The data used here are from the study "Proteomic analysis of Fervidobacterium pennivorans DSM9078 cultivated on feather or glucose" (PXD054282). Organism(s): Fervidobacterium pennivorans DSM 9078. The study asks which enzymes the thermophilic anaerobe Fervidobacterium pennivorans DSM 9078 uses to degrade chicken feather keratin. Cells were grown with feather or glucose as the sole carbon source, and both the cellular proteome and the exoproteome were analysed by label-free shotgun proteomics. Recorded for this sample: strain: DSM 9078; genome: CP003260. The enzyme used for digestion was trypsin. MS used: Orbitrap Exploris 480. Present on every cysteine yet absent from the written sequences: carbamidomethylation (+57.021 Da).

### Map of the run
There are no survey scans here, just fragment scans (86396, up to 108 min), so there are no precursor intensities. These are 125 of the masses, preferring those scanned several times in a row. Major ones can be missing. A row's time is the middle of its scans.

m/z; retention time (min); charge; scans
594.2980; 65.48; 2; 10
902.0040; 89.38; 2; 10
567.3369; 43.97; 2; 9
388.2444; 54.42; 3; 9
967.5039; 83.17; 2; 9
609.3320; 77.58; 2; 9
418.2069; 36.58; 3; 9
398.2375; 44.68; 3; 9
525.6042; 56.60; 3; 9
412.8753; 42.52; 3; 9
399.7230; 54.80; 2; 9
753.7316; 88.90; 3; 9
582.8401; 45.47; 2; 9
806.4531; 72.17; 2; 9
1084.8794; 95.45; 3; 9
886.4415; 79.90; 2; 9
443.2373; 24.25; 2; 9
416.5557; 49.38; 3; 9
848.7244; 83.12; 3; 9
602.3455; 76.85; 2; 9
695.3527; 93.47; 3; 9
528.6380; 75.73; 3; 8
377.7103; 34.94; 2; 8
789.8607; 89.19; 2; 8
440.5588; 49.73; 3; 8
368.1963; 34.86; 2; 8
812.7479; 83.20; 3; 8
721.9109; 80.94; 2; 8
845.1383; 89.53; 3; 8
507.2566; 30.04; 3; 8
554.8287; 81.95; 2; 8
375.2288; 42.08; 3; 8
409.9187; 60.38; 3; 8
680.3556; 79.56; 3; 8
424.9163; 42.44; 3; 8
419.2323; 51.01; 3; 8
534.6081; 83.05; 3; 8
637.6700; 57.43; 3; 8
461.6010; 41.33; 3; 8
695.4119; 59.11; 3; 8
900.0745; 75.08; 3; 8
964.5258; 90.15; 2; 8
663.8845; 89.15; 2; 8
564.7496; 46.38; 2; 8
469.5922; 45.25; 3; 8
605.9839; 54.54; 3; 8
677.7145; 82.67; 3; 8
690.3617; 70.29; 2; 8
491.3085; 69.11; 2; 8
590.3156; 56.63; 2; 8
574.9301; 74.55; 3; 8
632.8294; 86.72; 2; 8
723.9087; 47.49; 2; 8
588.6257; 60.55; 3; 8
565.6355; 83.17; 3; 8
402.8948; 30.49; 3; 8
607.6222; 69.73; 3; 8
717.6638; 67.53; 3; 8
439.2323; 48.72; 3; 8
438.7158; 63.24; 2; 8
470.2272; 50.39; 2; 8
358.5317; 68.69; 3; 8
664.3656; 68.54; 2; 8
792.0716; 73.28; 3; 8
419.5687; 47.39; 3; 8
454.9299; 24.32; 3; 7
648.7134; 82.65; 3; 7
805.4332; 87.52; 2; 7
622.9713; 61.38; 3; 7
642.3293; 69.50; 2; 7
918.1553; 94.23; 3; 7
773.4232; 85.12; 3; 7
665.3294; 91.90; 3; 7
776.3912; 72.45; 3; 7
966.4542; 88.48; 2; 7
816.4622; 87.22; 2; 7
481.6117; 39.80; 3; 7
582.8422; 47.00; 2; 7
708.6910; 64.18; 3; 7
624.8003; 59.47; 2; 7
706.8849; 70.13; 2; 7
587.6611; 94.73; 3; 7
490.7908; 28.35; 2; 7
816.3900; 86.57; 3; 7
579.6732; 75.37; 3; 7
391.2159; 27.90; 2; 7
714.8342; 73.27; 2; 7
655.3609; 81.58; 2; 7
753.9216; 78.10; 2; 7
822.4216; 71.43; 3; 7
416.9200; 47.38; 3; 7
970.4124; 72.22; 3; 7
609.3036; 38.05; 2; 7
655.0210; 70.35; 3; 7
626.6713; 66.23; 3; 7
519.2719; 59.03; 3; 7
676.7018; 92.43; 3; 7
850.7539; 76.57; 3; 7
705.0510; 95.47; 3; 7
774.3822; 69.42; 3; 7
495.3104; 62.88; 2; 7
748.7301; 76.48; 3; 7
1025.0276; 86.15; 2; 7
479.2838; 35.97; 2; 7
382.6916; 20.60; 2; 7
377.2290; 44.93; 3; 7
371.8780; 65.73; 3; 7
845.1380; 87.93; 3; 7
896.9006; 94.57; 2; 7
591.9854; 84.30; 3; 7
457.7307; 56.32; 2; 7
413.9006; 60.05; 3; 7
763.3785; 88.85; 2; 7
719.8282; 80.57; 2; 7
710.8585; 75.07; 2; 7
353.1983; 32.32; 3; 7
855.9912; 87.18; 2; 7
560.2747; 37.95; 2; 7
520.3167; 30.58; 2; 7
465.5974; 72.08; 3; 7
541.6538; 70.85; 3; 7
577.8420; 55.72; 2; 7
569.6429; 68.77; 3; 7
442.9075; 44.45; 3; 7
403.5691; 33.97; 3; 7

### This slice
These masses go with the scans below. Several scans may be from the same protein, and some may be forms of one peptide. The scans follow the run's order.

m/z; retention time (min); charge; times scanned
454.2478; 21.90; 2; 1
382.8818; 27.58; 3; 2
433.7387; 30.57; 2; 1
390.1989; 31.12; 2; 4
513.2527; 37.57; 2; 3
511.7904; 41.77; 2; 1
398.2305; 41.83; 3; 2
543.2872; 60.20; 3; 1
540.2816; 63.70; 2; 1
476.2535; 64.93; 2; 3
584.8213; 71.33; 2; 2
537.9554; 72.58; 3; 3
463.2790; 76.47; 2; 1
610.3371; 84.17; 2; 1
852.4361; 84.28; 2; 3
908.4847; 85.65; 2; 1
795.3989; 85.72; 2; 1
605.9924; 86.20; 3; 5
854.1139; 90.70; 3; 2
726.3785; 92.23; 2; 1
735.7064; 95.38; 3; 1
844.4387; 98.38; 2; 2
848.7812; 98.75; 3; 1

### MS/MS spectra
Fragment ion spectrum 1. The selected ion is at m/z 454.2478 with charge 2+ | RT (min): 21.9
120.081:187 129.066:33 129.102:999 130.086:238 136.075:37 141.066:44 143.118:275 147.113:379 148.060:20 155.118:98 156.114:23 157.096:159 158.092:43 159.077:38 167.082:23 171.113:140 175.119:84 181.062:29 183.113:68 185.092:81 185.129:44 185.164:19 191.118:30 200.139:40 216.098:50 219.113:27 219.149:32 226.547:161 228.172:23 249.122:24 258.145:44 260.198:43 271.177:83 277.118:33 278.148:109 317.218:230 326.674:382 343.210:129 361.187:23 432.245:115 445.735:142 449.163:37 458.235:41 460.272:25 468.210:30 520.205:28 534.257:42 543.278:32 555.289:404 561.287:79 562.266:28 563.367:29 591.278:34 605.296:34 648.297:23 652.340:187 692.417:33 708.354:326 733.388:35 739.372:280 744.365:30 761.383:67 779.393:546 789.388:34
Assignments: {"120.081": "imm(F)", "129.102": "y1-H2O", "130.086": "y1-NH3", "147.113": "y1", "183.113": "b2-NH3", "200.139": "b2", "260.198": "y2", "317.218": "y3", "432.245": "y4", "445.735": "parent-NH3^2+", "449.163": "int FEDG", "458.235": "b4-H2O", "543.278": "y5-H2O", "561.287": "y5", "591.278": "b5", "648.297": "b6", "708.354": "y6", "733.388": "a7", "761.383": "b7", "779.393": "y7"}
Candidates:
- KAFEDGLK (almost certain, 99%)
From: Theronine dehydrogenase-like Zn-dependent dehydrogenase (Ferpe_1637, H9UDV2)

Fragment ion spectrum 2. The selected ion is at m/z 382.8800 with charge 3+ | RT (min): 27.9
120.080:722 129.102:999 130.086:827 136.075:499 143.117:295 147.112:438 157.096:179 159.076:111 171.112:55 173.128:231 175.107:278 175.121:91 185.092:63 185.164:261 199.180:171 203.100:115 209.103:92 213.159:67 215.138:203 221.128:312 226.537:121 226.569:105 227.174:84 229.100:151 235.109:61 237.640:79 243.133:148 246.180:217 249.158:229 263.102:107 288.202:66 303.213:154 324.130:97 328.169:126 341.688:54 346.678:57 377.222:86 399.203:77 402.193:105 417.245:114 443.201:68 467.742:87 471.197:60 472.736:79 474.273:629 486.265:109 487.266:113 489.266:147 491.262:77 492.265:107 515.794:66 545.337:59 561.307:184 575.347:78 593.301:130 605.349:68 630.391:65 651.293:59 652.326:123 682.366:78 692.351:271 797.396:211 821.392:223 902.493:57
Assignments: {"129.102": "y1-H2O", "130.086": "y1-NH3", "147.112": "y1", "185.164": "a2", "213.159": "b2", "237.640": "y4^2+", "303.213": "y2", "346.678": "y6^2+", "402.193": "y7-H2O^2+", "467.742": "y8^2+", "474.273": "y4", "561.307": "y5", "692.351": "y6", "821.392": "y7"}
Candidates:
- VLLEMSGNRK (almost certain, 99%)
From: Theronine dehydrogenase-like Zn-dependent dehydrogenase (Ferpe_1637, H9UDV2)

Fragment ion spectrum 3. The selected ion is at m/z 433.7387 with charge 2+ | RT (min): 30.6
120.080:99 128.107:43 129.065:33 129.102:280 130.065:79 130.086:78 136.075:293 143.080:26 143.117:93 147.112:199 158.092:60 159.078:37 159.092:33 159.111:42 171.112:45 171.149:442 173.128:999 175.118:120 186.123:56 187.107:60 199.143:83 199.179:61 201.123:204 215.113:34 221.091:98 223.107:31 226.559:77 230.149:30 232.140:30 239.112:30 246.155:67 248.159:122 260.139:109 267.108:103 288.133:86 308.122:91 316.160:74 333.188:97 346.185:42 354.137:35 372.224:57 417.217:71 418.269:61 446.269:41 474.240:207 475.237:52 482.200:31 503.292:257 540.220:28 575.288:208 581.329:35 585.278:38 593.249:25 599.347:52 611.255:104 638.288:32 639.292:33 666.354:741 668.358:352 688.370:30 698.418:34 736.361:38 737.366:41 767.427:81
Assignments: {"136.075": "imm(Y)", "143.117": "int GI-CO", "158.092": "y1-NH3", "171.112": "int GI", "173.128": "a2", "175.118": "y1", "201.123": "b2", "215.113": "y2-NH3", "221.091": "int YG", "232.140": "y2", "316.160": "y3-NH3", "333.188": "y3", "446.269": "y4", "503.292": "y5", "666.354": "y6"}
Candidates:
- TVYGITGR (almost certain, 99%)
From: Theronine dehydrogenase-like Zn-dependent dehydrogenase (Ferpe_1637, H9UDV2)

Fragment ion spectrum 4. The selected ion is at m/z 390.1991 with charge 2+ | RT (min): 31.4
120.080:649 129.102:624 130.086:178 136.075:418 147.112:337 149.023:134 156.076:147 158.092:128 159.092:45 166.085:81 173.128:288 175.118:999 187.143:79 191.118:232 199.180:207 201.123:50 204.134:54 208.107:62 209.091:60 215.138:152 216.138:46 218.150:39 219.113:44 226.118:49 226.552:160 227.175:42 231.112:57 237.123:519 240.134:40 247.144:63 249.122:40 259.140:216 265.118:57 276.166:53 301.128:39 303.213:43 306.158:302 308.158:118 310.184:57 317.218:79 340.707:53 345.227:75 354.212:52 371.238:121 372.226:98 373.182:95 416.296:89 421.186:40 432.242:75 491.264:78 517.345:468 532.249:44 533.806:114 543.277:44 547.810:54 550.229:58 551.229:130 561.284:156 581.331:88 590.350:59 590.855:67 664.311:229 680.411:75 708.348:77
Relative to scan 1, the neutral mass is about 128.10 Da lighter. The peaks in common include that scan's y1, y3, y4, y5 and y6.
Assignments: {"120.080": "imm(F)", "129.102": "y1-H2O", "130.086": "y1-NH3", "147.112": "y1", "191.118": "a2", "219.113": "b2", "317.218": "y3", "432.242": "y4", "543.277": "y5-H2O", "561.284": "y5", "708.348": "y6"}
Candidates:
- AFEDGLK (almost certain, 99%)
From: Theronine dehydrogenase-like Zn-dependent dehydrogenase (Ferpe_1637, H9UDV2)

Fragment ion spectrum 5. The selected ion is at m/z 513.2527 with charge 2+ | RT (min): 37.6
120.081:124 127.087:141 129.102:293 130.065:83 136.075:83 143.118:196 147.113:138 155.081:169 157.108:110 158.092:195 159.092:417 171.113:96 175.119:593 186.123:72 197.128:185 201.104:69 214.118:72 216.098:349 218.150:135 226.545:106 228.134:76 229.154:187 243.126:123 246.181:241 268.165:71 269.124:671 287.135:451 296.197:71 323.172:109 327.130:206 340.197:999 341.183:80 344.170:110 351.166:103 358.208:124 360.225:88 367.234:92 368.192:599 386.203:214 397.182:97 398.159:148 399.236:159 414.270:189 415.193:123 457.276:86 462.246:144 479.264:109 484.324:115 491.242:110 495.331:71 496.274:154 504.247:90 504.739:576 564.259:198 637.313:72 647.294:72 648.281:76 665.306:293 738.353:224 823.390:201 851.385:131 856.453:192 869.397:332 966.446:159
Assignments: {"120.081": "imm(F)", "157.108": "y1-H2O", "158.092": "y1-NH3", "159.092": "imm(W)", "175.119": "y1", "344.170": "y2-NH3", "462.246": "y3", "504.247": "parent-H2O^2+", "504.739": "parent-NH3^2+", "564.259": "b4", "637.313": "a5", "647.294": "b5-H2O", "648.281": "b5-NH3", "665.306": "b5", "738.353": "y5", "823.390": "a6", "851.385": "b6", "869.397": "y6"}
Candidates:
- RMFETWR (almost certain, 99%)
From: Theronine dehydrogenase-like Zn-dependent dehydrogenase (Ferpe_1637, H9UDV2)

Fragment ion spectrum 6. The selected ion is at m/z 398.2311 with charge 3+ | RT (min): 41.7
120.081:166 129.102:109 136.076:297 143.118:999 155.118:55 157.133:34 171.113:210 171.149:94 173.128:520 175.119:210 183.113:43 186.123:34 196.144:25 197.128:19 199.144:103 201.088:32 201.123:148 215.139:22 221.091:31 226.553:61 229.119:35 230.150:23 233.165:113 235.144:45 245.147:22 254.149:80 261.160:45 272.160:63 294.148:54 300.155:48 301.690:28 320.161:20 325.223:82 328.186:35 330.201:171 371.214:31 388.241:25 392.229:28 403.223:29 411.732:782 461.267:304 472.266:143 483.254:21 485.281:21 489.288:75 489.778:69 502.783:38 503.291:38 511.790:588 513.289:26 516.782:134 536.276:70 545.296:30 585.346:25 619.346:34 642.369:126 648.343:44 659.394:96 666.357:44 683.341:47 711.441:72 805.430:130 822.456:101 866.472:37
Assignments: {"136.076": "imm(Y)", "143.118": "a2", "171.113": "b2", "173.128": "int TV-CO", "175.119": "y1", "183.113": "int TV-H2O", "197.128": "int LT-H2O", "201.123": "int TV", "215.139": "int LT", "221.091": "int YG", "245.147": "y4^2+", "254.149": "b3-H2O", "272.160": "b3", "301.690": "y5^2+", "320.161": "int VYG", "330.201": "y6^2+", "371.214": "y3-NH3", "388.241": "y3", "392.229": "parent-H2O^3+", "403.223": "y7-NH3^2+", "411.732": "y7^2+", "461.267": "y8^2+", "472.266": "y4-NH3", "489.288": "y4", "502.783": "y9-H2O^2+", "511.790": "y9^2+", "585.346": "y5-NH3", "642.369": "y6-NH3", "659.394": "y6", "822.456": "y7"}
Candidates:
- GLTVYGITGRR (almost certain, 99%)
From: Theronine dehydrogenase-like Zn-dependent dehydrogenase (Ferpe_1637, H9UDV2)

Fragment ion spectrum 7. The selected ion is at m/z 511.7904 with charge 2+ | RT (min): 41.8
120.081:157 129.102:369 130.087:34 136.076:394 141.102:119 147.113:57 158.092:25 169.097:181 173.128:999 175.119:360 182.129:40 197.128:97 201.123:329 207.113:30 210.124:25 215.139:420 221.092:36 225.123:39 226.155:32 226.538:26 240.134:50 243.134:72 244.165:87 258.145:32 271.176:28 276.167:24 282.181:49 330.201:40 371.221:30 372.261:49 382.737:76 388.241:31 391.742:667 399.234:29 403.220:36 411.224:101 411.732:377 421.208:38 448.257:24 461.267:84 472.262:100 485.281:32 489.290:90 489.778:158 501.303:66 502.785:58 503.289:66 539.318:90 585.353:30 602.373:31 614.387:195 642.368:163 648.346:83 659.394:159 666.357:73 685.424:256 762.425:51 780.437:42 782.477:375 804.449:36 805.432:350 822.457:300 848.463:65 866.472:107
Compared with scan 3, the neutral mass is about 156.10 Da heavier. Shared peaks include that scan's b2 and y1. Shifted by that mass: that scan's y2 to 388.241 (y3 here), y3 to 489.290 (y4 here), y4 to 602.373 (y5 here), y5 to 659.394 (y6 here), y6 to 822.457 (y7 here).
Assignments: {"136.076": "imm(Y)", "158.092": "y1-NH3", "173.128": "a2", "175.119": "y1", "197.128": "int IT-H2O", "201.123": "b2", "215.139": "int IT", "221.092": "int YG", "330.201": "y6^2+", "388.241": "y3", "403.220": "y7-NH3^2+", "411.732": "y7^2+", "421.208": "b4", "461.267": "y8^2+", "472.262": "y4-NH3", "489.290": "y4", "502.785": "parent-H2O^2+", "503.289": "parent-H2O^2+ isotope", "585.353": "y5-NH3", "602.373": "y5", "642.368": "y6-NH3", "659.394": "y6", "804.449": "y7-H2O", "805.432": "y7-NH3", "822.457": "y7", "848.463": "b8"}
Candidates:
- TVYGITGRR (almost certain, 99%)
From: Theronine dehydrogenase-like Zn-dependent dehydrogenase (Ferpe_1637, H9UDV2)

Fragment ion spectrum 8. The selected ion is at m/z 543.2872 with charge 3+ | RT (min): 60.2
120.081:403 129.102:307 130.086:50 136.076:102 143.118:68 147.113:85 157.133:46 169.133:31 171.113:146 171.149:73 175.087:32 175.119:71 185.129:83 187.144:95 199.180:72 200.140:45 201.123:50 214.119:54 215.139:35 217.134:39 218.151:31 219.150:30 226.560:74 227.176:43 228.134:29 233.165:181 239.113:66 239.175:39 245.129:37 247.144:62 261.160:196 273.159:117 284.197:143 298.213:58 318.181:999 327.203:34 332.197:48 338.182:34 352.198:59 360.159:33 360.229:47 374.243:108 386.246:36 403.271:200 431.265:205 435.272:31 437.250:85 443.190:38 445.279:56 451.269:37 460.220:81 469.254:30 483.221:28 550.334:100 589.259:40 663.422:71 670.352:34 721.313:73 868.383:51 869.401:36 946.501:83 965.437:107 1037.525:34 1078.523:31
Assignments: {"120.081": "imm(F)", "129.102": "y1-H2O", "130.086": "y1-NH3", "147.113": "y1", "171.149": "a2", "338.182": "int VTH", "352.198": "int THI", "437.250": "b4", "451.269": "int VTHI", "460.220": "y3-H2O", "483.221": "y7^2+", "550.334": "b5", "589.259": "y4-NH3", "663.422": "b6", "721.313": "y5", "868.383": "y6", "965.437": "y7", "1078.523": "y8"}
Candidates:
- VVTHILPFDQW(ox)EK (more likely than not, 70%)
From: Theronine dehydrogenase-like Zn-dependent dehydrogenase (Ferpe_1637, H9UDV2), if the peptide is right

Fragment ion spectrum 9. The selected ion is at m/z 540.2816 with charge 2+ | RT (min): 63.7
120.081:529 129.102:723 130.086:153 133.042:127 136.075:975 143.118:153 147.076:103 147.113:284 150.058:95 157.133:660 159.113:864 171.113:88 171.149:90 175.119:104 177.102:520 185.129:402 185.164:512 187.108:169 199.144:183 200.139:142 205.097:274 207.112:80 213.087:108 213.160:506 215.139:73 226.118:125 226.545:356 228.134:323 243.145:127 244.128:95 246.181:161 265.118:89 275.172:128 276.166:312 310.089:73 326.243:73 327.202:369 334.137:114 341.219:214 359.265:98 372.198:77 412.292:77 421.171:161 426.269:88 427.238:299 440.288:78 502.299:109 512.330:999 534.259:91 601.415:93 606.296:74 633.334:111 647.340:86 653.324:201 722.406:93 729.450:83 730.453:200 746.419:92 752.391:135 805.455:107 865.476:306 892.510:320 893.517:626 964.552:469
Assignments: {"120.081": "imm(F)", "147.076": "y1", "177.102": "a2", "205.097": "b2", "275.172": "y2", "334.137": "b3", "502.299": "y4", "633.334": "y5", "746.419": "y6"}
Candidates:
- GFELMLNKQ (more likely than not, 75%)
From: Theronine dehydrogenase-like Zn-dependent dehydrogenase (Ferpe_1637, H9UDV2), if the peptide is right

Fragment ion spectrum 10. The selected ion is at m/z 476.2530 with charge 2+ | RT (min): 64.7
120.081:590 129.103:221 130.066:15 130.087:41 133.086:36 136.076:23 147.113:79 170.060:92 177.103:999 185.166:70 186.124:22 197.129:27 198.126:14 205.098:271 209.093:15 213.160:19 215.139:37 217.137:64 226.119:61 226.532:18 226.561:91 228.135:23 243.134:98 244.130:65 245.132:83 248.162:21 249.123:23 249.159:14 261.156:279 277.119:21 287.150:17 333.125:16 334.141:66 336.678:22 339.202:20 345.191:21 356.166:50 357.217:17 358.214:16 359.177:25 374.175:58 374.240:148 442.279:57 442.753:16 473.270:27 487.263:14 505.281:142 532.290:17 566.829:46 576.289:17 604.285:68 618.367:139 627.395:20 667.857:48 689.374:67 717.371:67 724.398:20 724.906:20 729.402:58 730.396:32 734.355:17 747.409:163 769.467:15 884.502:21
Assignments: {"120.081": "imm(F)", "129.103": "y1-H2O", "130.087": "y1-NH3", "147.113": "y1", "177.103": "a2", "205.098": "b2", "215.139": "int EL-CO", "217.137": "int LM-CO", "228.135": "int LN", "243.134": "int EL", "244.130": "y2-NH3", "245.132": "int LM", "249.123": "int FE-CO", "261.156": "y2", "277.119": "int FE", "334.141": "b3", "356.166": "int ELM-H2O", "357.217": "y3-NH3", "359.177": "int MLN", "374.175": "int ELM", "374.240": "y3", "487.263": "int ELML", "505.281": "y4", "618.367": "y5", "729.402": "y6-H2O", "747.409": "y6"}
Candidates:
- GFELMLNK (almost certain, 99%)
From: Theronine dehydrogenase-like Zn-dependent dehydrogenase (Ferpe_1637, H9UDV2)

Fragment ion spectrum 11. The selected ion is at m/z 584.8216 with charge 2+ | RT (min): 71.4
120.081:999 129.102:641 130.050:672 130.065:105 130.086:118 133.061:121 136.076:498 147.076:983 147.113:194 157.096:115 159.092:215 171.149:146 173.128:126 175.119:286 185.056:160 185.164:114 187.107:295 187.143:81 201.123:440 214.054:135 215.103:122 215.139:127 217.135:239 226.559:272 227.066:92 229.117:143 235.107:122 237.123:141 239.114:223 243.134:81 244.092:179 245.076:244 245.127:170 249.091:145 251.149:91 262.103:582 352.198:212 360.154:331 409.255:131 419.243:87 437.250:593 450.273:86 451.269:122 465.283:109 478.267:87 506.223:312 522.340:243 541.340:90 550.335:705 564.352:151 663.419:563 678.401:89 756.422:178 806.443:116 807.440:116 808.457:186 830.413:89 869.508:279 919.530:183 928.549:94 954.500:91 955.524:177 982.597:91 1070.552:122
Assignments: {"120.081": "imm(F)", "130.050": "y1-NH3", "147.076": "y1", "171.149": "a2", "173.128": "int VT-CO", "201.123": "int VT", "217.135": "int PF-CO", "239.114": "int TH", "244.092": "y2-H2O", "245.076": "y2-NH3", "245.127": "int PF", "251.149": "int HI", "262.103": "y2", "352.198": "int THI", "360.154": "int PFD", "409.255": "a4", "419.243": "b4-H2O", "437.250": "b4", "451.269": "int VTHI", "465.283": "int THIL", "506.223": "y4", "522.340": "a5", "550.335": "b5", "663.419": "b6"}
Candidates:
- VVTHILPFDQ (almost certain, 99%)
From: Theronine dehydrogenase-like Zn-dependent dehydrogenase (Ferpe_1637, H9UDV2)

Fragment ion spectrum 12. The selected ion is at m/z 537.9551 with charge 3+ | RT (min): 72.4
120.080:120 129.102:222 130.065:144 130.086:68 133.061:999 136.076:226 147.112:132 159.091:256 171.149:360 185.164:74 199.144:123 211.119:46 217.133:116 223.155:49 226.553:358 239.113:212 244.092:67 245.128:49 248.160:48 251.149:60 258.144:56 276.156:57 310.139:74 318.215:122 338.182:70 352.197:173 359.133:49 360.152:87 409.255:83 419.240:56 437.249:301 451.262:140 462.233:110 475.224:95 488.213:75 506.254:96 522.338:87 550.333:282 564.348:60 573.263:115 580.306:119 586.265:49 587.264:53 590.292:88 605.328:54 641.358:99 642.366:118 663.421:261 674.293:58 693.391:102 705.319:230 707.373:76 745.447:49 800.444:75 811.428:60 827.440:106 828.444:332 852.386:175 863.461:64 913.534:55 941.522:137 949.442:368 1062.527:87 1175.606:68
Relative to scan 11, the neutral mass is about 443.21 Da heavier. The peaks in common include scan 11's b4, b5 and b6. Shifted by that mass: scan 11's y1 to 590.292 (y4 here), y2 to 705.319 (y5 here), y4 to 949.442 (y7 here).
Assignments: {"120.080": "imm(F)", "129.102": "y1-H2O", "130.086": "y1-NH3", "147.112": "y1", "159.091": "imm(W)", "171.149": "a2", "199.144": "b2", "258.144": "y2-H2O", "276.156": "y2", "338.182": "int VTH", "352.197": "int THI", "360.152": "int PFD", "409.255": "a4", "419.240": "b4-H2O", "437.249": "b4", "451.262": "int VTHI", "462.233": "y3", "475.224": "y7^2+", "488.213": "int PFDQ", "522.338": "a5", "550.333": "b5", "573.263": "y4-NH3", "590.292": "y4", "663.421": "b6", "674.293": "int PFDQW", "705.319": "y5", "852.386": "y6", "949.442": "y7", "1062.527": "y8", "1175.606": "y9"}
Candidates:
- VVTHILPFDQWEK (almost certain, 99%)
From: Theronine dehydrogenase-like Zn-dependent dehydrogenase (Ferpe_1637, H9UDV2)

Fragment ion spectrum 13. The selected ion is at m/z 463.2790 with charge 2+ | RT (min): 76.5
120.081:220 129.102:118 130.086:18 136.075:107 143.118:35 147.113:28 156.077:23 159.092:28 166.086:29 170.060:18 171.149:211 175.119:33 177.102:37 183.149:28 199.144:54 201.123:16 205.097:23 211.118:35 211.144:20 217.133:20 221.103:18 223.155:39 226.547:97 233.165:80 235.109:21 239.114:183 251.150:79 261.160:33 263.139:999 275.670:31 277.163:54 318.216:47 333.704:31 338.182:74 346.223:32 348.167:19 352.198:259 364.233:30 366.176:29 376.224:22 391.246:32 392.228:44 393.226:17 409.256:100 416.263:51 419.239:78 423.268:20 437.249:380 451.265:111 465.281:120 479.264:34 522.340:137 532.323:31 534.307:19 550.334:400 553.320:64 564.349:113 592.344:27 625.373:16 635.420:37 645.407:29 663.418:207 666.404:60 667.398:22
Compared with scan 11, the neutral mass is about 243.09 Da lighter. The peaks in common include scan 11's b4, b5 and b6. Moved by the same mass: that scan's y4 to 263.139 (y2 here).
Assignments: {"120.081": "imm(F)", "166.086": "y1", "171.149": "a2", "183.149": "int LP-CO", "199.144": "b2", "201.123": "int VT", "211.118": "int TH-CO", "211.144": "int LP", "221.103": "int TH-H2O", "223.155": "int HI-CO", "239.114": "int TH", "251.150": "int HI", "263.139": "y2", "275.670": "b5^2+", "338.182": "int VTH", "352.198": "int THI", "364.233": "int HIL", "376.224": "y3", "409.256": "a4", "419.239": "b4-H2O", "437.249": "b4", "451.265": "int VTHI", "465.281": "int THIL", "522.340": "a5", "532.323": "b5-H2O", "550.334": "b5", "635.420": "a6", "645.407": "b6-H2O", "663.418": "b6"}
Candidates:
- VVTHILPF (highly likely, 95%)
From: Theronine dehydrogenase-like Zn-dependent dehydrogenase (Ferpe_1637, H9UDV2)

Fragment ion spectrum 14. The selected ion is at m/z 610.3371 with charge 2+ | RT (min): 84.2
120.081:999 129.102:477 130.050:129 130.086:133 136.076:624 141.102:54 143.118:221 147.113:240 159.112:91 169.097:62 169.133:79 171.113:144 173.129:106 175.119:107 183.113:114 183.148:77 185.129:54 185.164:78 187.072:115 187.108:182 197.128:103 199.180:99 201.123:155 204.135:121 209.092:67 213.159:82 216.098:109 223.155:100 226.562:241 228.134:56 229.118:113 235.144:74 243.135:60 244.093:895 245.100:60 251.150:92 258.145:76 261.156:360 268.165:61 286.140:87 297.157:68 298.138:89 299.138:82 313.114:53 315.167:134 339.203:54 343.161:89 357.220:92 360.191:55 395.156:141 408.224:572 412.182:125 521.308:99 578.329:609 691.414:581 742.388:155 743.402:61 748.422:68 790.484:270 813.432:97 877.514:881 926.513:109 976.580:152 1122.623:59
Assignments: {"120.081": "imm(F)", "129.102": "y1-H2O", "130.086": "y1-NH3", "143.118": "int LG-CO", "147.113": "y1", "171.113": "int LG", "185.164": "int VL-CO", "187.072": "int GE", "187.108": "y2-NH3", "201.123": "int EV-CO", "204.135": "y2", "213.159": "int VL", "216.098": "a3", "229.118": "int EV", "244.093": "b3", "261.156": "y3", "286.140": "int GEV", "315.167": "a4", "343.161": "b4", "408.224": "y4", "412.182": "b5-H2O", "521.308": "y5", "578.329": "y6", "691.414": "y7", "790.484": "y8", "877.514": "y9", "976.580": "y10"}
Candidates:
- GGEVSVLGIFGGK (almost certain, 99%)
From: Theronine dehydrogenase-like Zn-dependent dehydrogenase (Ferpe_1637, H9UDV2)

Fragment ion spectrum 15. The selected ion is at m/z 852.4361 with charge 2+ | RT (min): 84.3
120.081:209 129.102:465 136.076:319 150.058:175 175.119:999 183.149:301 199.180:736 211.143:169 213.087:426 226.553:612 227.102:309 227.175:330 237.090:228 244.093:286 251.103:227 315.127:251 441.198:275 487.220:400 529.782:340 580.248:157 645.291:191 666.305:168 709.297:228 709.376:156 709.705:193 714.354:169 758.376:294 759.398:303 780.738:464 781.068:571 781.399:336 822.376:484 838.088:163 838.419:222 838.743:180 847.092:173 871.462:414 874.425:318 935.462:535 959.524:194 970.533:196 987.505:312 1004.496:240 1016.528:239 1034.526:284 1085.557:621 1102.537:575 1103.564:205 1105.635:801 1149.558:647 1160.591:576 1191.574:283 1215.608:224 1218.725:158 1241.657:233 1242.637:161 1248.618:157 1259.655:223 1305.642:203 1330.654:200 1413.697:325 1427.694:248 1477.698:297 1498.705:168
Assignments: {"175.119": "y1", "199.180": "a2", "227.175": "b2", "580.248": "y5", "645.291": "y6-CH4SO", "709.297": "y6", "758.376": "y7-CH4SO", "822.376": "y7", "871.462": "y8-CH4SO", "935.462": "y8", "970.533": "y9-CH4SO", "1016.528": "y9-H2O", "1034.526": "y9", "1085.557": "y10-CH4SO", "1149.558": "y10", "1248.618": "y11", "1305.642": "y12", "1413.697": "y14-CH4SO", "1477.698": "y14"}
Candidates:
- LLGDGVDVLLEM(ox)SGNR (almost certain, 99%)
From: Theronine dehydrogenase-like Zn-dependent dehydrogenase (Ferpe_1637, H9UDV2)

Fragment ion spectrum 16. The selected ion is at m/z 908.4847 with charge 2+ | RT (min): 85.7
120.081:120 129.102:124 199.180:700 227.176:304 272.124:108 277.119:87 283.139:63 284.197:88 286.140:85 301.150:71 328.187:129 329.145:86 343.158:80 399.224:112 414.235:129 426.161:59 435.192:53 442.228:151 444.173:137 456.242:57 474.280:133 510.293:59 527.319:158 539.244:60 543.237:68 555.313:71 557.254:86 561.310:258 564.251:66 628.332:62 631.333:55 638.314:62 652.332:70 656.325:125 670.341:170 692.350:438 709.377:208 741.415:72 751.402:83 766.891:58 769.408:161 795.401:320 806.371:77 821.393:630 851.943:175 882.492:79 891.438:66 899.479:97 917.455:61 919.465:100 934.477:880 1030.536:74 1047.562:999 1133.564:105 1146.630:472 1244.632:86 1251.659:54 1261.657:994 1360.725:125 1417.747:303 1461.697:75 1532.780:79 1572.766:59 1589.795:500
Against scan 2, the neutral mass is about 669.34 Da heavier. Recurring here: that scan's y4, y5, y6 and y7. Shifted by that mass: scan 2's b2 to 882.492 (b9 here).
Assignments: {"129.102": "y1-H2O", "199.180": "a2", "227.176": "b2", "272.124": "int DGV", "284.197": "b3", "286.140": "int LGD", "328.187": "int DVL", "329.145": "int GDGV", "399.224": "b4", "456.242": "b5", "474.280": "y4", "527.319": "a6", "555.313": "b6", "561.310": "y5", "631.333": "y11^2+", "652.332": "b7-H2O", "670.341": "b7", "692.350": "y6", "709.377": "y13^2+", "741.415": "a8", "751.402": "b8-H2O", "766.891": "y14^2+", "769.408": "b8", "795.401": "y15^2+", "821.393": "y7", "851.943": "y16^2+", "882.492": "b9", "899.479": "parent-H2O^2+", "917.455": "y8-NH3", "934.477": "y8", "1030.536": "y9-NH3", "1047.562": "y9", "1146.630": "y10", "1244.632": "y11-NH3", "1261.657": "y11", "1360.725": "y12", "1417.747": "y13", "1532.780": "y14", "1572.766": "y15-NH3", "1589.795": "y15"}
Candidates:
- LLGDGVDVLLEMSGNRK (almost certain, 99%)
From: Theronine dehydrogenase-like Zn-dependent dehydrogenase (Ferpe_1637, H9UDV2)

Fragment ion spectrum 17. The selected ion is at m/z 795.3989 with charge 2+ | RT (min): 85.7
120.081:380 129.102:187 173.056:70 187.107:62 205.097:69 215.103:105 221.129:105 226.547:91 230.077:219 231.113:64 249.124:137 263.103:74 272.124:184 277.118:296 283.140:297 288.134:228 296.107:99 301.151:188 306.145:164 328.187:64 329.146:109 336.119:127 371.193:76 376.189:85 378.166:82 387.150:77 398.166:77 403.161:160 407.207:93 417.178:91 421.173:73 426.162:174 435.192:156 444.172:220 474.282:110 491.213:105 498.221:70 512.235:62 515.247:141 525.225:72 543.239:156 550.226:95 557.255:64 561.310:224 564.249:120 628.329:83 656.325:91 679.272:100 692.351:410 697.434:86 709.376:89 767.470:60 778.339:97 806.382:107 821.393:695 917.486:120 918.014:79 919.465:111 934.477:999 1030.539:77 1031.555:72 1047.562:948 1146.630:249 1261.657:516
Compared with scan 16, the neutral mass is about 226.17 Da lighter. The peaks in common include that scan's y5, y6, y7, y8, y9, y10, y11 and y13^2+. Moved by the same mass: scan 16's b4 to 173.056 (b2 here), b5 to 230.077 (b3 here), b6 to 329.146 (b4 here), b7 to 444.172 (b5 here), b8 to 543.239 (b6 here).
Assignments: {"129.102": "y1-H2O", "173.056": "b2", "187.107": "int VD-CO", "215.103": "int VD", "230.077": "b3", "272.124": "int DGV", "301.151": "a4", "328.187": "int DVL", "329.146": "b4", "371.193": "int GVDV", "387.150": "int DGVD", "426.162": "b5-H2O", "444.172": "b5", "474.282": "y4", "515.247": "a6", "525.225": "b6-H2O", "543.239": "b6", "561.310": "y5", "628.329": "a7", "656.325": "b7", "692.351": "y6", "709.376": "y13^2+", "821.393": "y7", "934.477": "y8", "1030.539": "y9-NH3", "1047.562": "y9", "1146.630": "y10", "1261.657": "y11"}
Candidates:
- GDGVDVLLEMSGNRK (almost certain, 99%)
From: Theronine dehydrogenase-like Zn-dependent dehydrogenase (Ferpe_1637, H9UDV2)

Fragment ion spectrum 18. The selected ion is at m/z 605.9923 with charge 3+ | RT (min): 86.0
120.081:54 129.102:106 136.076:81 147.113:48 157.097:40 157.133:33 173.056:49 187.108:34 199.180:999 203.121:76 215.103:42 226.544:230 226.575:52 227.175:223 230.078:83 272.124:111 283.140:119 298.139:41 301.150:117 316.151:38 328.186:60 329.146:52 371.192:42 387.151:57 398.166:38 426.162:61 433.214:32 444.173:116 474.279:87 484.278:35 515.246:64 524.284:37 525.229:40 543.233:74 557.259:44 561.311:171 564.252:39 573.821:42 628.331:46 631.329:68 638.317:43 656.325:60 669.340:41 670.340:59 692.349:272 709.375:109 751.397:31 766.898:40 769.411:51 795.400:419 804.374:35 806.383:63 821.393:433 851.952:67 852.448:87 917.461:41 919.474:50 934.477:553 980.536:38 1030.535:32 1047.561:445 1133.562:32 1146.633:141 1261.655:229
Same neutral mass as scan 16, in a different charge state and at about the same time. The peaks in common include scan 16's y9, y10, y11, y11^2+, y13^2+, y14^2+, y15^2+ and y16^2+.
Assignments: {"129.102": "y1-H2O", "147.113": "y1", "157.097": "int GV", "173.056": "int GD", "187.108": "int VD-CO", "199.180": "a2", "215.103": "int VD", "227.175": "b2", "230.078": "int GDG", "272.124": "int DGV", "328.186": "int DVL", "329.146": "int GDGV", "371.192": "int GVDV", "387.151": "int DGVD", "474.279": "y4", "524.284": "y9^2+", "561.311": "y5", "573.821": "y10^2+", "631.329": "y11^2+", "670.340": "b7", "692.349": "y6", "709.375": "y13^2+", "751.397": "b8-H2O", "766.898": "y14^2+", "769.411": "b8", "795.400": "y15^2+", "804.374": "y7-NH3", "821.393": "y7", "851.952": "y16^2+", "852.448": "y16^2+ isotope", "934.477": "y8", "1030.535": "y9-NH3", "1047.561": "y9", "1146.633": "y10", "1261.655": "y11"}
Candidates:
- LLGDGVDVLLEMSGNRK (almost certain, 99%)
From: Theronine dehydrogenase-like Zn-dependent dehydrogenase (Ferpe_1637, H9UDV2)

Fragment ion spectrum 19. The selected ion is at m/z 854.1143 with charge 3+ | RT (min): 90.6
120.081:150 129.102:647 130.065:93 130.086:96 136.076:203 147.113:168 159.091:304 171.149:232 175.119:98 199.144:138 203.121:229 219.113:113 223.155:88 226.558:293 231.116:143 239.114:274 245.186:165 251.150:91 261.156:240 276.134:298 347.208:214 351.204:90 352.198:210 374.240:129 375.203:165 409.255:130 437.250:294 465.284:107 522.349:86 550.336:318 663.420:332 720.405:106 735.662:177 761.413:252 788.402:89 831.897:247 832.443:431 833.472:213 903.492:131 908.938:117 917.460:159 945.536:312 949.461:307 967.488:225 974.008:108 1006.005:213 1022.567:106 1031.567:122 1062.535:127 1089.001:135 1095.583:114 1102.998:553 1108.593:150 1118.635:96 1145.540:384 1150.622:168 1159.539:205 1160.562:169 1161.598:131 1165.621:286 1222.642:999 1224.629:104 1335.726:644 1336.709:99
Against scan 12, this peptide measures about 948.48 Da heavier. Shared peaks include that scan's b2, b4, b5, b6 and y1. Moved by the same mass, divided by the ion's charge: scan 12's y2 to 1224.629 (y10 here), y7^2+ to 949.461 (y15^2+ here).
Assignments: {"120.081": "imm(F)", "129.102": "y1-H2O", "130.086": "y1-NH3", "147.113": "y1", "159.091": "imm(W)", "171.149": "a2", "199.144": "b2", "261.156": "y2", "352.198": "int THI", "374.240": "y3", "409.255": "a4", "437.250": "b4", "465.284": "int THIL", "550.336": "b5", "663.420": "b6", "903.492": "y8-CH4SO", "917.460": "y15-CH4SO^2+", "949.461": "y15^2+", "967.488": "y8", "974.008": "y16-CH4SO^2+", "1006.005": "y16^2+", "1022.567": "b9", "1062.535": "y17^2+", "1095.583": "y9", "1150.622": "b10", "1224.629": "y10", "1336.709": "b11"}
Candidates:
- VVTHILPFDQWEKGFELM(ox)LNK (almost certain, 99%)
From: Theronine dehydrogenase-like Zn-dependent dehydrogenase (Ferpe_1637, H9UDV2)

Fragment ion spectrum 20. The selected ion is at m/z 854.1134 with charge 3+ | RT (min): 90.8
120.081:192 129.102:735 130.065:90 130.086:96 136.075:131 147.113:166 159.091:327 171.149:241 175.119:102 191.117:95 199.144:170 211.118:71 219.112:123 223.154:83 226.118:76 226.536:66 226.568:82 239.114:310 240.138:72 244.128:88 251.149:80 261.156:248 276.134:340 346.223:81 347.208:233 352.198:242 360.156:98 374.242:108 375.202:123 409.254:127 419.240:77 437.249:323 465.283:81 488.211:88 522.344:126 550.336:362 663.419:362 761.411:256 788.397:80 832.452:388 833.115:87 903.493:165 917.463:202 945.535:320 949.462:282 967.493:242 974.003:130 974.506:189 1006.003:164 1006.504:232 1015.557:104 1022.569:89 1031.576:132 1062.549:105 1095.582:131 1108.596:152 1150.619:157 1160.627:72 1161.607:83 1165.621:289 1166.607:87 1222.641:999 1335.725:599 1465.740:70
The same precursor as scan 19 and at about the same time. Recurring here: scan 19's y1, y2, y3, y8, y9, y15^2+, y16^2+ and y17^2+.
Assignments: {"120.081": "imm(F)", "129.102": "y1-H2O", "130.086": "y1-NH3", "147.113": "y1", "159.091": "imm(W)", "171.149": "a2", "199.144": "b2", "211.118": "int TH-CO", "223.154": "int HI-CO", "239.114": "int TH", "244.128": "y2-NH3", "251.149": "int HI", "261.156": "y2", "352.198": "int THI", "360.156": "int PFD", "374.242": "y3", "409.254": "a4", "419.240": "b4-H2O", "437.249": "b4", "465.283": "int THIL", "488.211": "int PFDQ", "522.344": "a5", "550.336": "b5", "663.419": "b6", "903.493": "y8-CH4SO", "917.463": "y15-CH4SO^2+", "949.462": "y15^2+", "967.493": "y8", "974.003": "y16-CH4SO^2+", "974.506": "y16-CH4SO^2+ isotope", "1006.003": "y16^2+", "1006.504": "y16^2+ isotope", "1022.569": "b9", "1062.549": "y17^2+", "1095.582": "y9", "1150.619": "b10", "1160.627": "y10-CH4SO", "1465.740": "b12"}
Candidates:
- VVTHILPFDQWEKGFELM(ox)LNK (almost certain, 99%)
From: Theronine dehydrogenase-like Zn-dependent dehydrogenase (Ferpe_1637, H9UDV2)

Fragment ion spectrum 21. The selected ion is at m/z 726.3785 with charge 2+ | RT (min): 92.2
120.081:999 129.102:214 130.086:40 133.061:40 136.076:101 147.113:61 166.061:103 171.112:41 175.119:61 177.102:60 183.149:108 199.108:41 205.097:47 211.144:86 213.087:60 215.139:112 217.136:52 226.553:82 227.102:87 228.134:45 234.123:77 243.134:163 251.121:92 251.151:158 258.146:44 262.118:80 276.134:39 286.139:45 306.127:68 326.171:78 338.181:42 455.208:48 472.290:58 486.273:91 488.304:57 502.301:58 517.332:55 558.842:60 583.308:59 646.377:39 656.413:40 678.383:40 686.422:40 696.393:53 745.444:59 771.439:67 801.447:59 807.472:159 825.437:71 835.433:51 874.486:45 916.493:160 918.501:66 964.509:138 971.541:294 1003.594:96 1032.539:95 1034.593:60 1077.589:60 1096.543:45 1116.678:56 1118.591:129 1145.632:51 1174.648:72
Assignments: {"120.081": "imm(F)", "129.102": "y1-H2O", "130.086": "y1-NH3", "147.113": "y1", "177.102": "a2", "205.097": "b2", "258.146": "y2-H2O", "326.171": "int PEV", "486.273": "y8^2+", "517.332": "y4", "583.308": "int PEVEK", "646.377": "y5", "696.393": "int PEVEKL", "745.444": "y6", "874.486": "y7", "971.541": "y8"}
Candidates:
- GFQFPEVEKLEK with an M+1 precursor (highly likely, 90%)

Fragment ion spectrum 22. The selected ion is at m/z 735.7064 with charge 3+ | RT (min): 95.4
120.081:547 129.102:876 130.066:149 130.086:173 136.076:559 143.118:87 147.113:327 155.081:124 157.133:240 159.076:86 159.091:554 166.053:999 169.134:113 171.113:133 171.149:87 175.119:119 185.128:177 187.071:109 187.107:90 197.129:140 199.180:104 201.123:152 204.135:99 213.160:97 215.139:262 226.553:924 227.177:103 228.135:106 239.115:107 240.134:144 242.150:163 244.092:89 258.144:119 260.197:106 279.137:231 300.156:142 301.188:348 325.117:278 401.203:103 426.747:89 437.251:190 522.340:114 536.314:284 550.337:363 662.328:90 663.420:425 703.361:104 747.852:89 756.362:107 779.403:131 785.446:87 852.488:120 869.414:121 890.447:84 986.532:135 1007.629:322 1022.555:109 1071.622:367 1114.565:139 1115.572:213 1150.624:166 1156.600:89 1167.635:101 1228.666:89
Against scan 20, this peptide measures about 355.22 Da lighter. Shared peaks include scan 20's b4, b5, b6, b9 and b10.
Assignments: {"120.081": "imm(F)", "159.091": "imm(W)", "166.053": "y1", "171.149": "a2", "215.139": "y2-CH4SO", "279.137": "y2", "437.251": "b4", "522.340": "a5", "550.337": "b5", "663.420": "b6", "869.414": "y7", "1022.555": "b9", "1150.624": "b10"}
Candidates:
- VVTHILPFDQWEKGFELM(ox) (highly likely, 90%)
From: Theronine dehydrogenase-like Zn-dependent dehydrogenase (Ferpe_1637, H9UDV2)

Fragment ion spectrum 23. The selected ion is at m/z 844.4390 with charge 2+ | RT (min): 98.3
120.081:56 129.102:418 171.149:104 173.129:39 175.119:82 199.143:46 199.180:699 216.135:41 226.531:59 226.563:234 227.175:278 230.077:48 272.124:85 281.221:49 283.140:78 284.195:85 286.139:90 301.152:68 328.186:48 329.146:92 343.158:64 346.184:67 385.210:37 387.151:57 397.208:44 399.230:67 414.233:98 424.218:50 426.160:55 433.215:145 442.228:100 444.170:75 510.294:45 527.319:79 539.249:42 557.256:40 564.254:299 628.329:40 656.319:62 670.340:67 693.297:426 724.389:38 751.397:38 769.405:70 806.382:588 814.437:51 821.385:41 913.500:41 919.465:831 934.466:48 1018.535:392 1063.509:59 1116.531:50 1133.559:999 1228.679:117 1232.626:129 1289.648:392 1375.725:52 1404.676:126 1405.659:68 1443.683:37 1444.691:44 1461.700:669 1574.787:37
Relative to scan 15, the neutral mass is about 15.99 Da lighter. Recurring here: scan 15's b2 and y1. Shifted by that mass: scan 15's y5 to 564.254, y6 to 693.297, y7 to 806.382, y8 to 919.465, y9 to 1018.535.
Assignments: {"175.119": "y1", "199.180": "a2", "227.175": "b2", "230.077": "int GDG", "272.124": "int DGV", "284.195": "b3", "286.139": "int LGD", "328.186": "int DVL", "329.146": "int GDGV", "343.158": "int LGDG", "346.184": "y3", "387.151": "int DGVD", "433.215": "y4", "564.254": "y5", "670.340": "b7", "693.297": "y6", "751.397": "b8-H2O", "769.405": "b8", "806.382": "y7", "919.465": "y8", "1018.535": "y9", "1116.531": "y10-NH3", "1133.559": "y10", "1232.626": "y11", "1289.648": "y12", "1404.676": "y13", "1443.683": "y14-H2O", "1444.691": "y14-H2O isotope", "1461.700": "y14", "1574.787": "y15"}
Candidates:
- LLGDGVDVLLEMSGNR (almost certain, 99%)
From: Theronine dehydrogenase-like Zn-dependent dehydrogenase (Ferpe_1637, H9UDV2)

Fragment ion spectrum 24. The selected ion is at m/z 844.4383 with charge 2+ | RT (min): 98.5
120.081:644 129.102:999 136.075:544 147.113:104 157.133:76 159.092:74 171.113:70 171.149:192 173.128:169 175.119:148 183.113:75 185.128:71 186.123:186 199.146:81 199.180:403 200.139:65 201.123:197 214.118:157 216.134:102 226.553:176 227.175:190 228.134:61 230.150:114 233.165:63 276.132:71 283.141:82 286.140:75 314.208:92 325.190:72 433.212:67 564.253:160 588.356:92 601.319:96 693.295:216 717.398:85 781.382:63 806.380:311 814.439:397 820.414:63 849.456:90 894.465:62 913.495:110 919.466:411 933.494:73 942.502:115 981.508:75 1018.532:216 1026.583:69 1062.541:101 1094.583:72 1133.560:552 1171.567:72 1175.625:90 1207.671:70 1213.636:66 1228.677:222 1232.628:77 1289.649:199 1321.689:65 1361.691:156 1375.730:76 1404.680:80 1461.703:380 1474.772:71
The same precursor as scan 23 and at about the same time. Shared peaks include scan 23's y7, y8, y9, y10, y11, y12, y13 and y14.
Assignments: {"175.119": "y1", "199.180": "a2", "227.175": "b2", "286.140": "int LGD", "433.212": "y4", "564.253": "y5", "693.295": "y6", "806.380": "y7", "919.466": "y8", "1018.532": "y9", "1133.560": "y10", "1232.628": "y11", "1289.649": "y12", "1404.680": "y13", "1461.703": "y14"}
Candidates:
- LLGDGVDVLLEMSGNR (almost certain, 99%)
From: Theronine dehydrogenase-like Zn-dependent dehydrogenase (Ferpe_1637, H9UDV2)

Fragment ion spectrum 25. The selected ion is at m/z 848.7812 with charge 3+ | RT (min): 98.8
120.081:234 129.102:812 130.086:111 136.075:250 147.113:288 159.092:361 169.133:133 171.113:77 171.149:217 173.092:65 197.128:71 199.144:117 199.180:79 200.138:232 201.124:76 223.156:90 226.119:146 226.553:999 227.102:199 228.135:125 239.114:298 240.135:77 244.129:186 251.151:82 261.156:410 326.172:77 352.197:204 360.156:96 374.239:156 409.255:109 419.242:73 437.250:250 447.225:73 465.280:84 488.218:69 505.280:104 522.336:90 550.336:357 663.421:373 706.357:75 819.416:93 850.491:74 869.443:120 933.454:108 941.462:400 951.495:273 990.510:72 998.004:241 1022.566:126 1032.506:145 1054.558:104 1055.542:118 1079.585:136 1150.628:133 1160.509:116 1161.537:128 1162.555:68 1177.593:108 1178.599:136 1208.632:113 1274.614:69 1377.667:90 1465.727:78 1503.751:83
Against scan 20, the neutral mass is about 16.00 Da lighter. Shared peaks include scan 20's b4, b5, b6, b9, b10, y1, y2 and y3. Moved by the same mass, divided by the ion's charge: scan 20's y8 to 951.495, y9 to 1079.585, y15^2+ to 941.462, y16^2+ to 998.004.
Assignments: {"120.081": "imm(F)", "129.102": "y1-H2O", "130.086": "y1-NH3", "147.113": "y1", "159.092": "imm(W)", "171.149": "a2", "199.144": "b2", "200.138": "int LN-CO", "201.124": "int VT", "223.156": "int HI-CO", "228.135": "int LN", "239.114": "int TH", "244.129": "y2-NH3", "251.151": "int HI", "261.156": "y2", "352.197": "int THI", "360.156": "int PFD", "374.239": "y3", "409.255": "a4", "419.242": "b4-H2O", "437.250": "b4", "447.225": "int GFEL", "465.280": "int THIL", "505.280": "y4", "522.336": "a5", "550.336": "b5", "663.421": "b6", "941.462": "y15^2+", "951.495": "y8", "998.004": "y16^2+", "1022.566": "b9", "1079.585": "y9", "1150.628": "b10", "1208.632": "y10"}
Candidates:
- VVTHILPFDQWEKGFELMLNK (almost certain, 99%)
From: Theronine dehydrogenase-like Zn-dependent dehydrogenase (Ferpe_1637, H9UDV2)

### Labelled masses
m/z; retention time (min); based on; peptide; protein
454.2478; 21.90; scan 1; KAFEDGLK; Theronine dehydrogenase-like Zn-dependent dehydrogenase (H9UDV2)
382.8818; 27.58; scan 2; VLLEMSGNRK; Theronine dehydrogenase-like Zn-dependent dehydrogenase (H9UDV2)
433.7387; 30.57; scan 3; TVYGITGR; Theronine dehydrogenase-like Zn-dependent dehydrogenase (H9UDV2)
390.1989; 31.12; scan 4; AFEDGLK; Theronine dehydrogenase-like Zn-dependent dehydrogenase (H9UDV2)
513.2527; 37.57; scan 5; RMFETWR; Theronine dehydrogenase-like Zn-dependent dehydrogenase (H9UDV2)
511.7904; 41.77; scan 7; TVYGITGRR; Theronine dehydrogenase-like Zn-dependent dehydrogenase (H9UDV2)
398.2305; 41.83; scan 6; GLTVYGITGRR; Theronine dehydrogenase-like Zn-dependent dehydrogenase (H9UDV2)
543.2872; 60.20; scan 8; VVTHILPFDQW(ox)EK (uncertain); Theronine dehydrogenase-like Zn-dependent dehydrogenase (H9UDV2), if the peptide is right
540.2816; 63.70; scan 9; GFELMLNKQ (uncertain); Theronine dehydrogenase-like Zn-dependent dehydrogenase (H9UDV2), if the peptide is right
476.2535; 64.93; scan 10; GFELMLNK; Theronine dehydrogenase-like Zn-dependent dehydrogenase (H9UDV2)
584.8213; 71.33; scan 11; VVTHILPFDQ; Theronine dehydrogenase-like Zn-dependent dehydrogenase (H9UDV2)
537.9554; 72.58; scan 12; VVTHILPFDQWEK; Theronine dehydrogenase-like Zn-dependent dehydrogenase (H9UDV2)
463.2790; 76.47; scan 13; VVTHILPF; Theronine dehydrogenase-like Zn-dependent dehydrogenase (H9UDV2)
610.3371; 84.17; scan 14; GGEVSVLGIFGGK; Theronine dehydrogenase-like Zn-dependent dehydrogenase (H9UDV2)
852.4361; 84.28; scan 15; LLGDGVDVLLEM(ox)SGNR; Theronine dehydrogenase-like Zn-dependent dehydrogenase (H9UDV2)
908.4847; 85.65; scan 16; LLGDGVDVLLEMSGNRK; Theronine dehydrogenase-like Zn-dependent dehydrogenase (H9UDV2)
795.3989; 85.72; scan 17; GDGVDVLLEMSGNRK; Theronine dehydrogenase-like Zn-dependent dehydrogenase (H9UDV2)
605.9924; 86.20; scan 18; LLGDGVDVLLEMSGNRK; Theronine dehydrogenase-like Zn-dependent dehydrogenase (H9UDV2)
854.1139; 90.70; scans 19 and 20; VVTHILPFDQWEKGFELM(ox)LNK; Theronine dehydrogenase-like Zn-dependent dehydrogenase (H9UDV2)
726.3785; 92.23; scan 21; GFQFPEVEKLEK with an M+1 precursor; -
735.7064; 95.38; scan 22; VVTHILPFDQWEKGFELM(ox); Theronine dehydrogenase-like Zn-dependent dehydrogenase (H9UDV2)
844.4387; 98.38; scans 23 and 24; LLGDGVDVLLEMSGNR; Theronine dehydrogenase-like Zn-dependent dehydrogenase (H9UDV2)
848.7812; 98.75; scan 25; VVTHILPFDQWEKGFELMLNK; Theronine dehydrogenase-like Zn-dependent dehydrogenase (H9UDV2)

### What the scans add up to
- Scans 1, 2, 3, 4, 5, 6, 7, 10, 11, 12, 13, 14, 15, 16, 17, 18, 19, 20, 22, 23, 24 and 25: 17 peptides of Theronine dehydrogenase-like Zn-dependent dehydrogenase (Ferpe_1637, H9UDV2). These scans cover residues 239-262, 267-279, 292-308 and 324-344 of its 354 residues. Scans 8 and 9 may belong here too.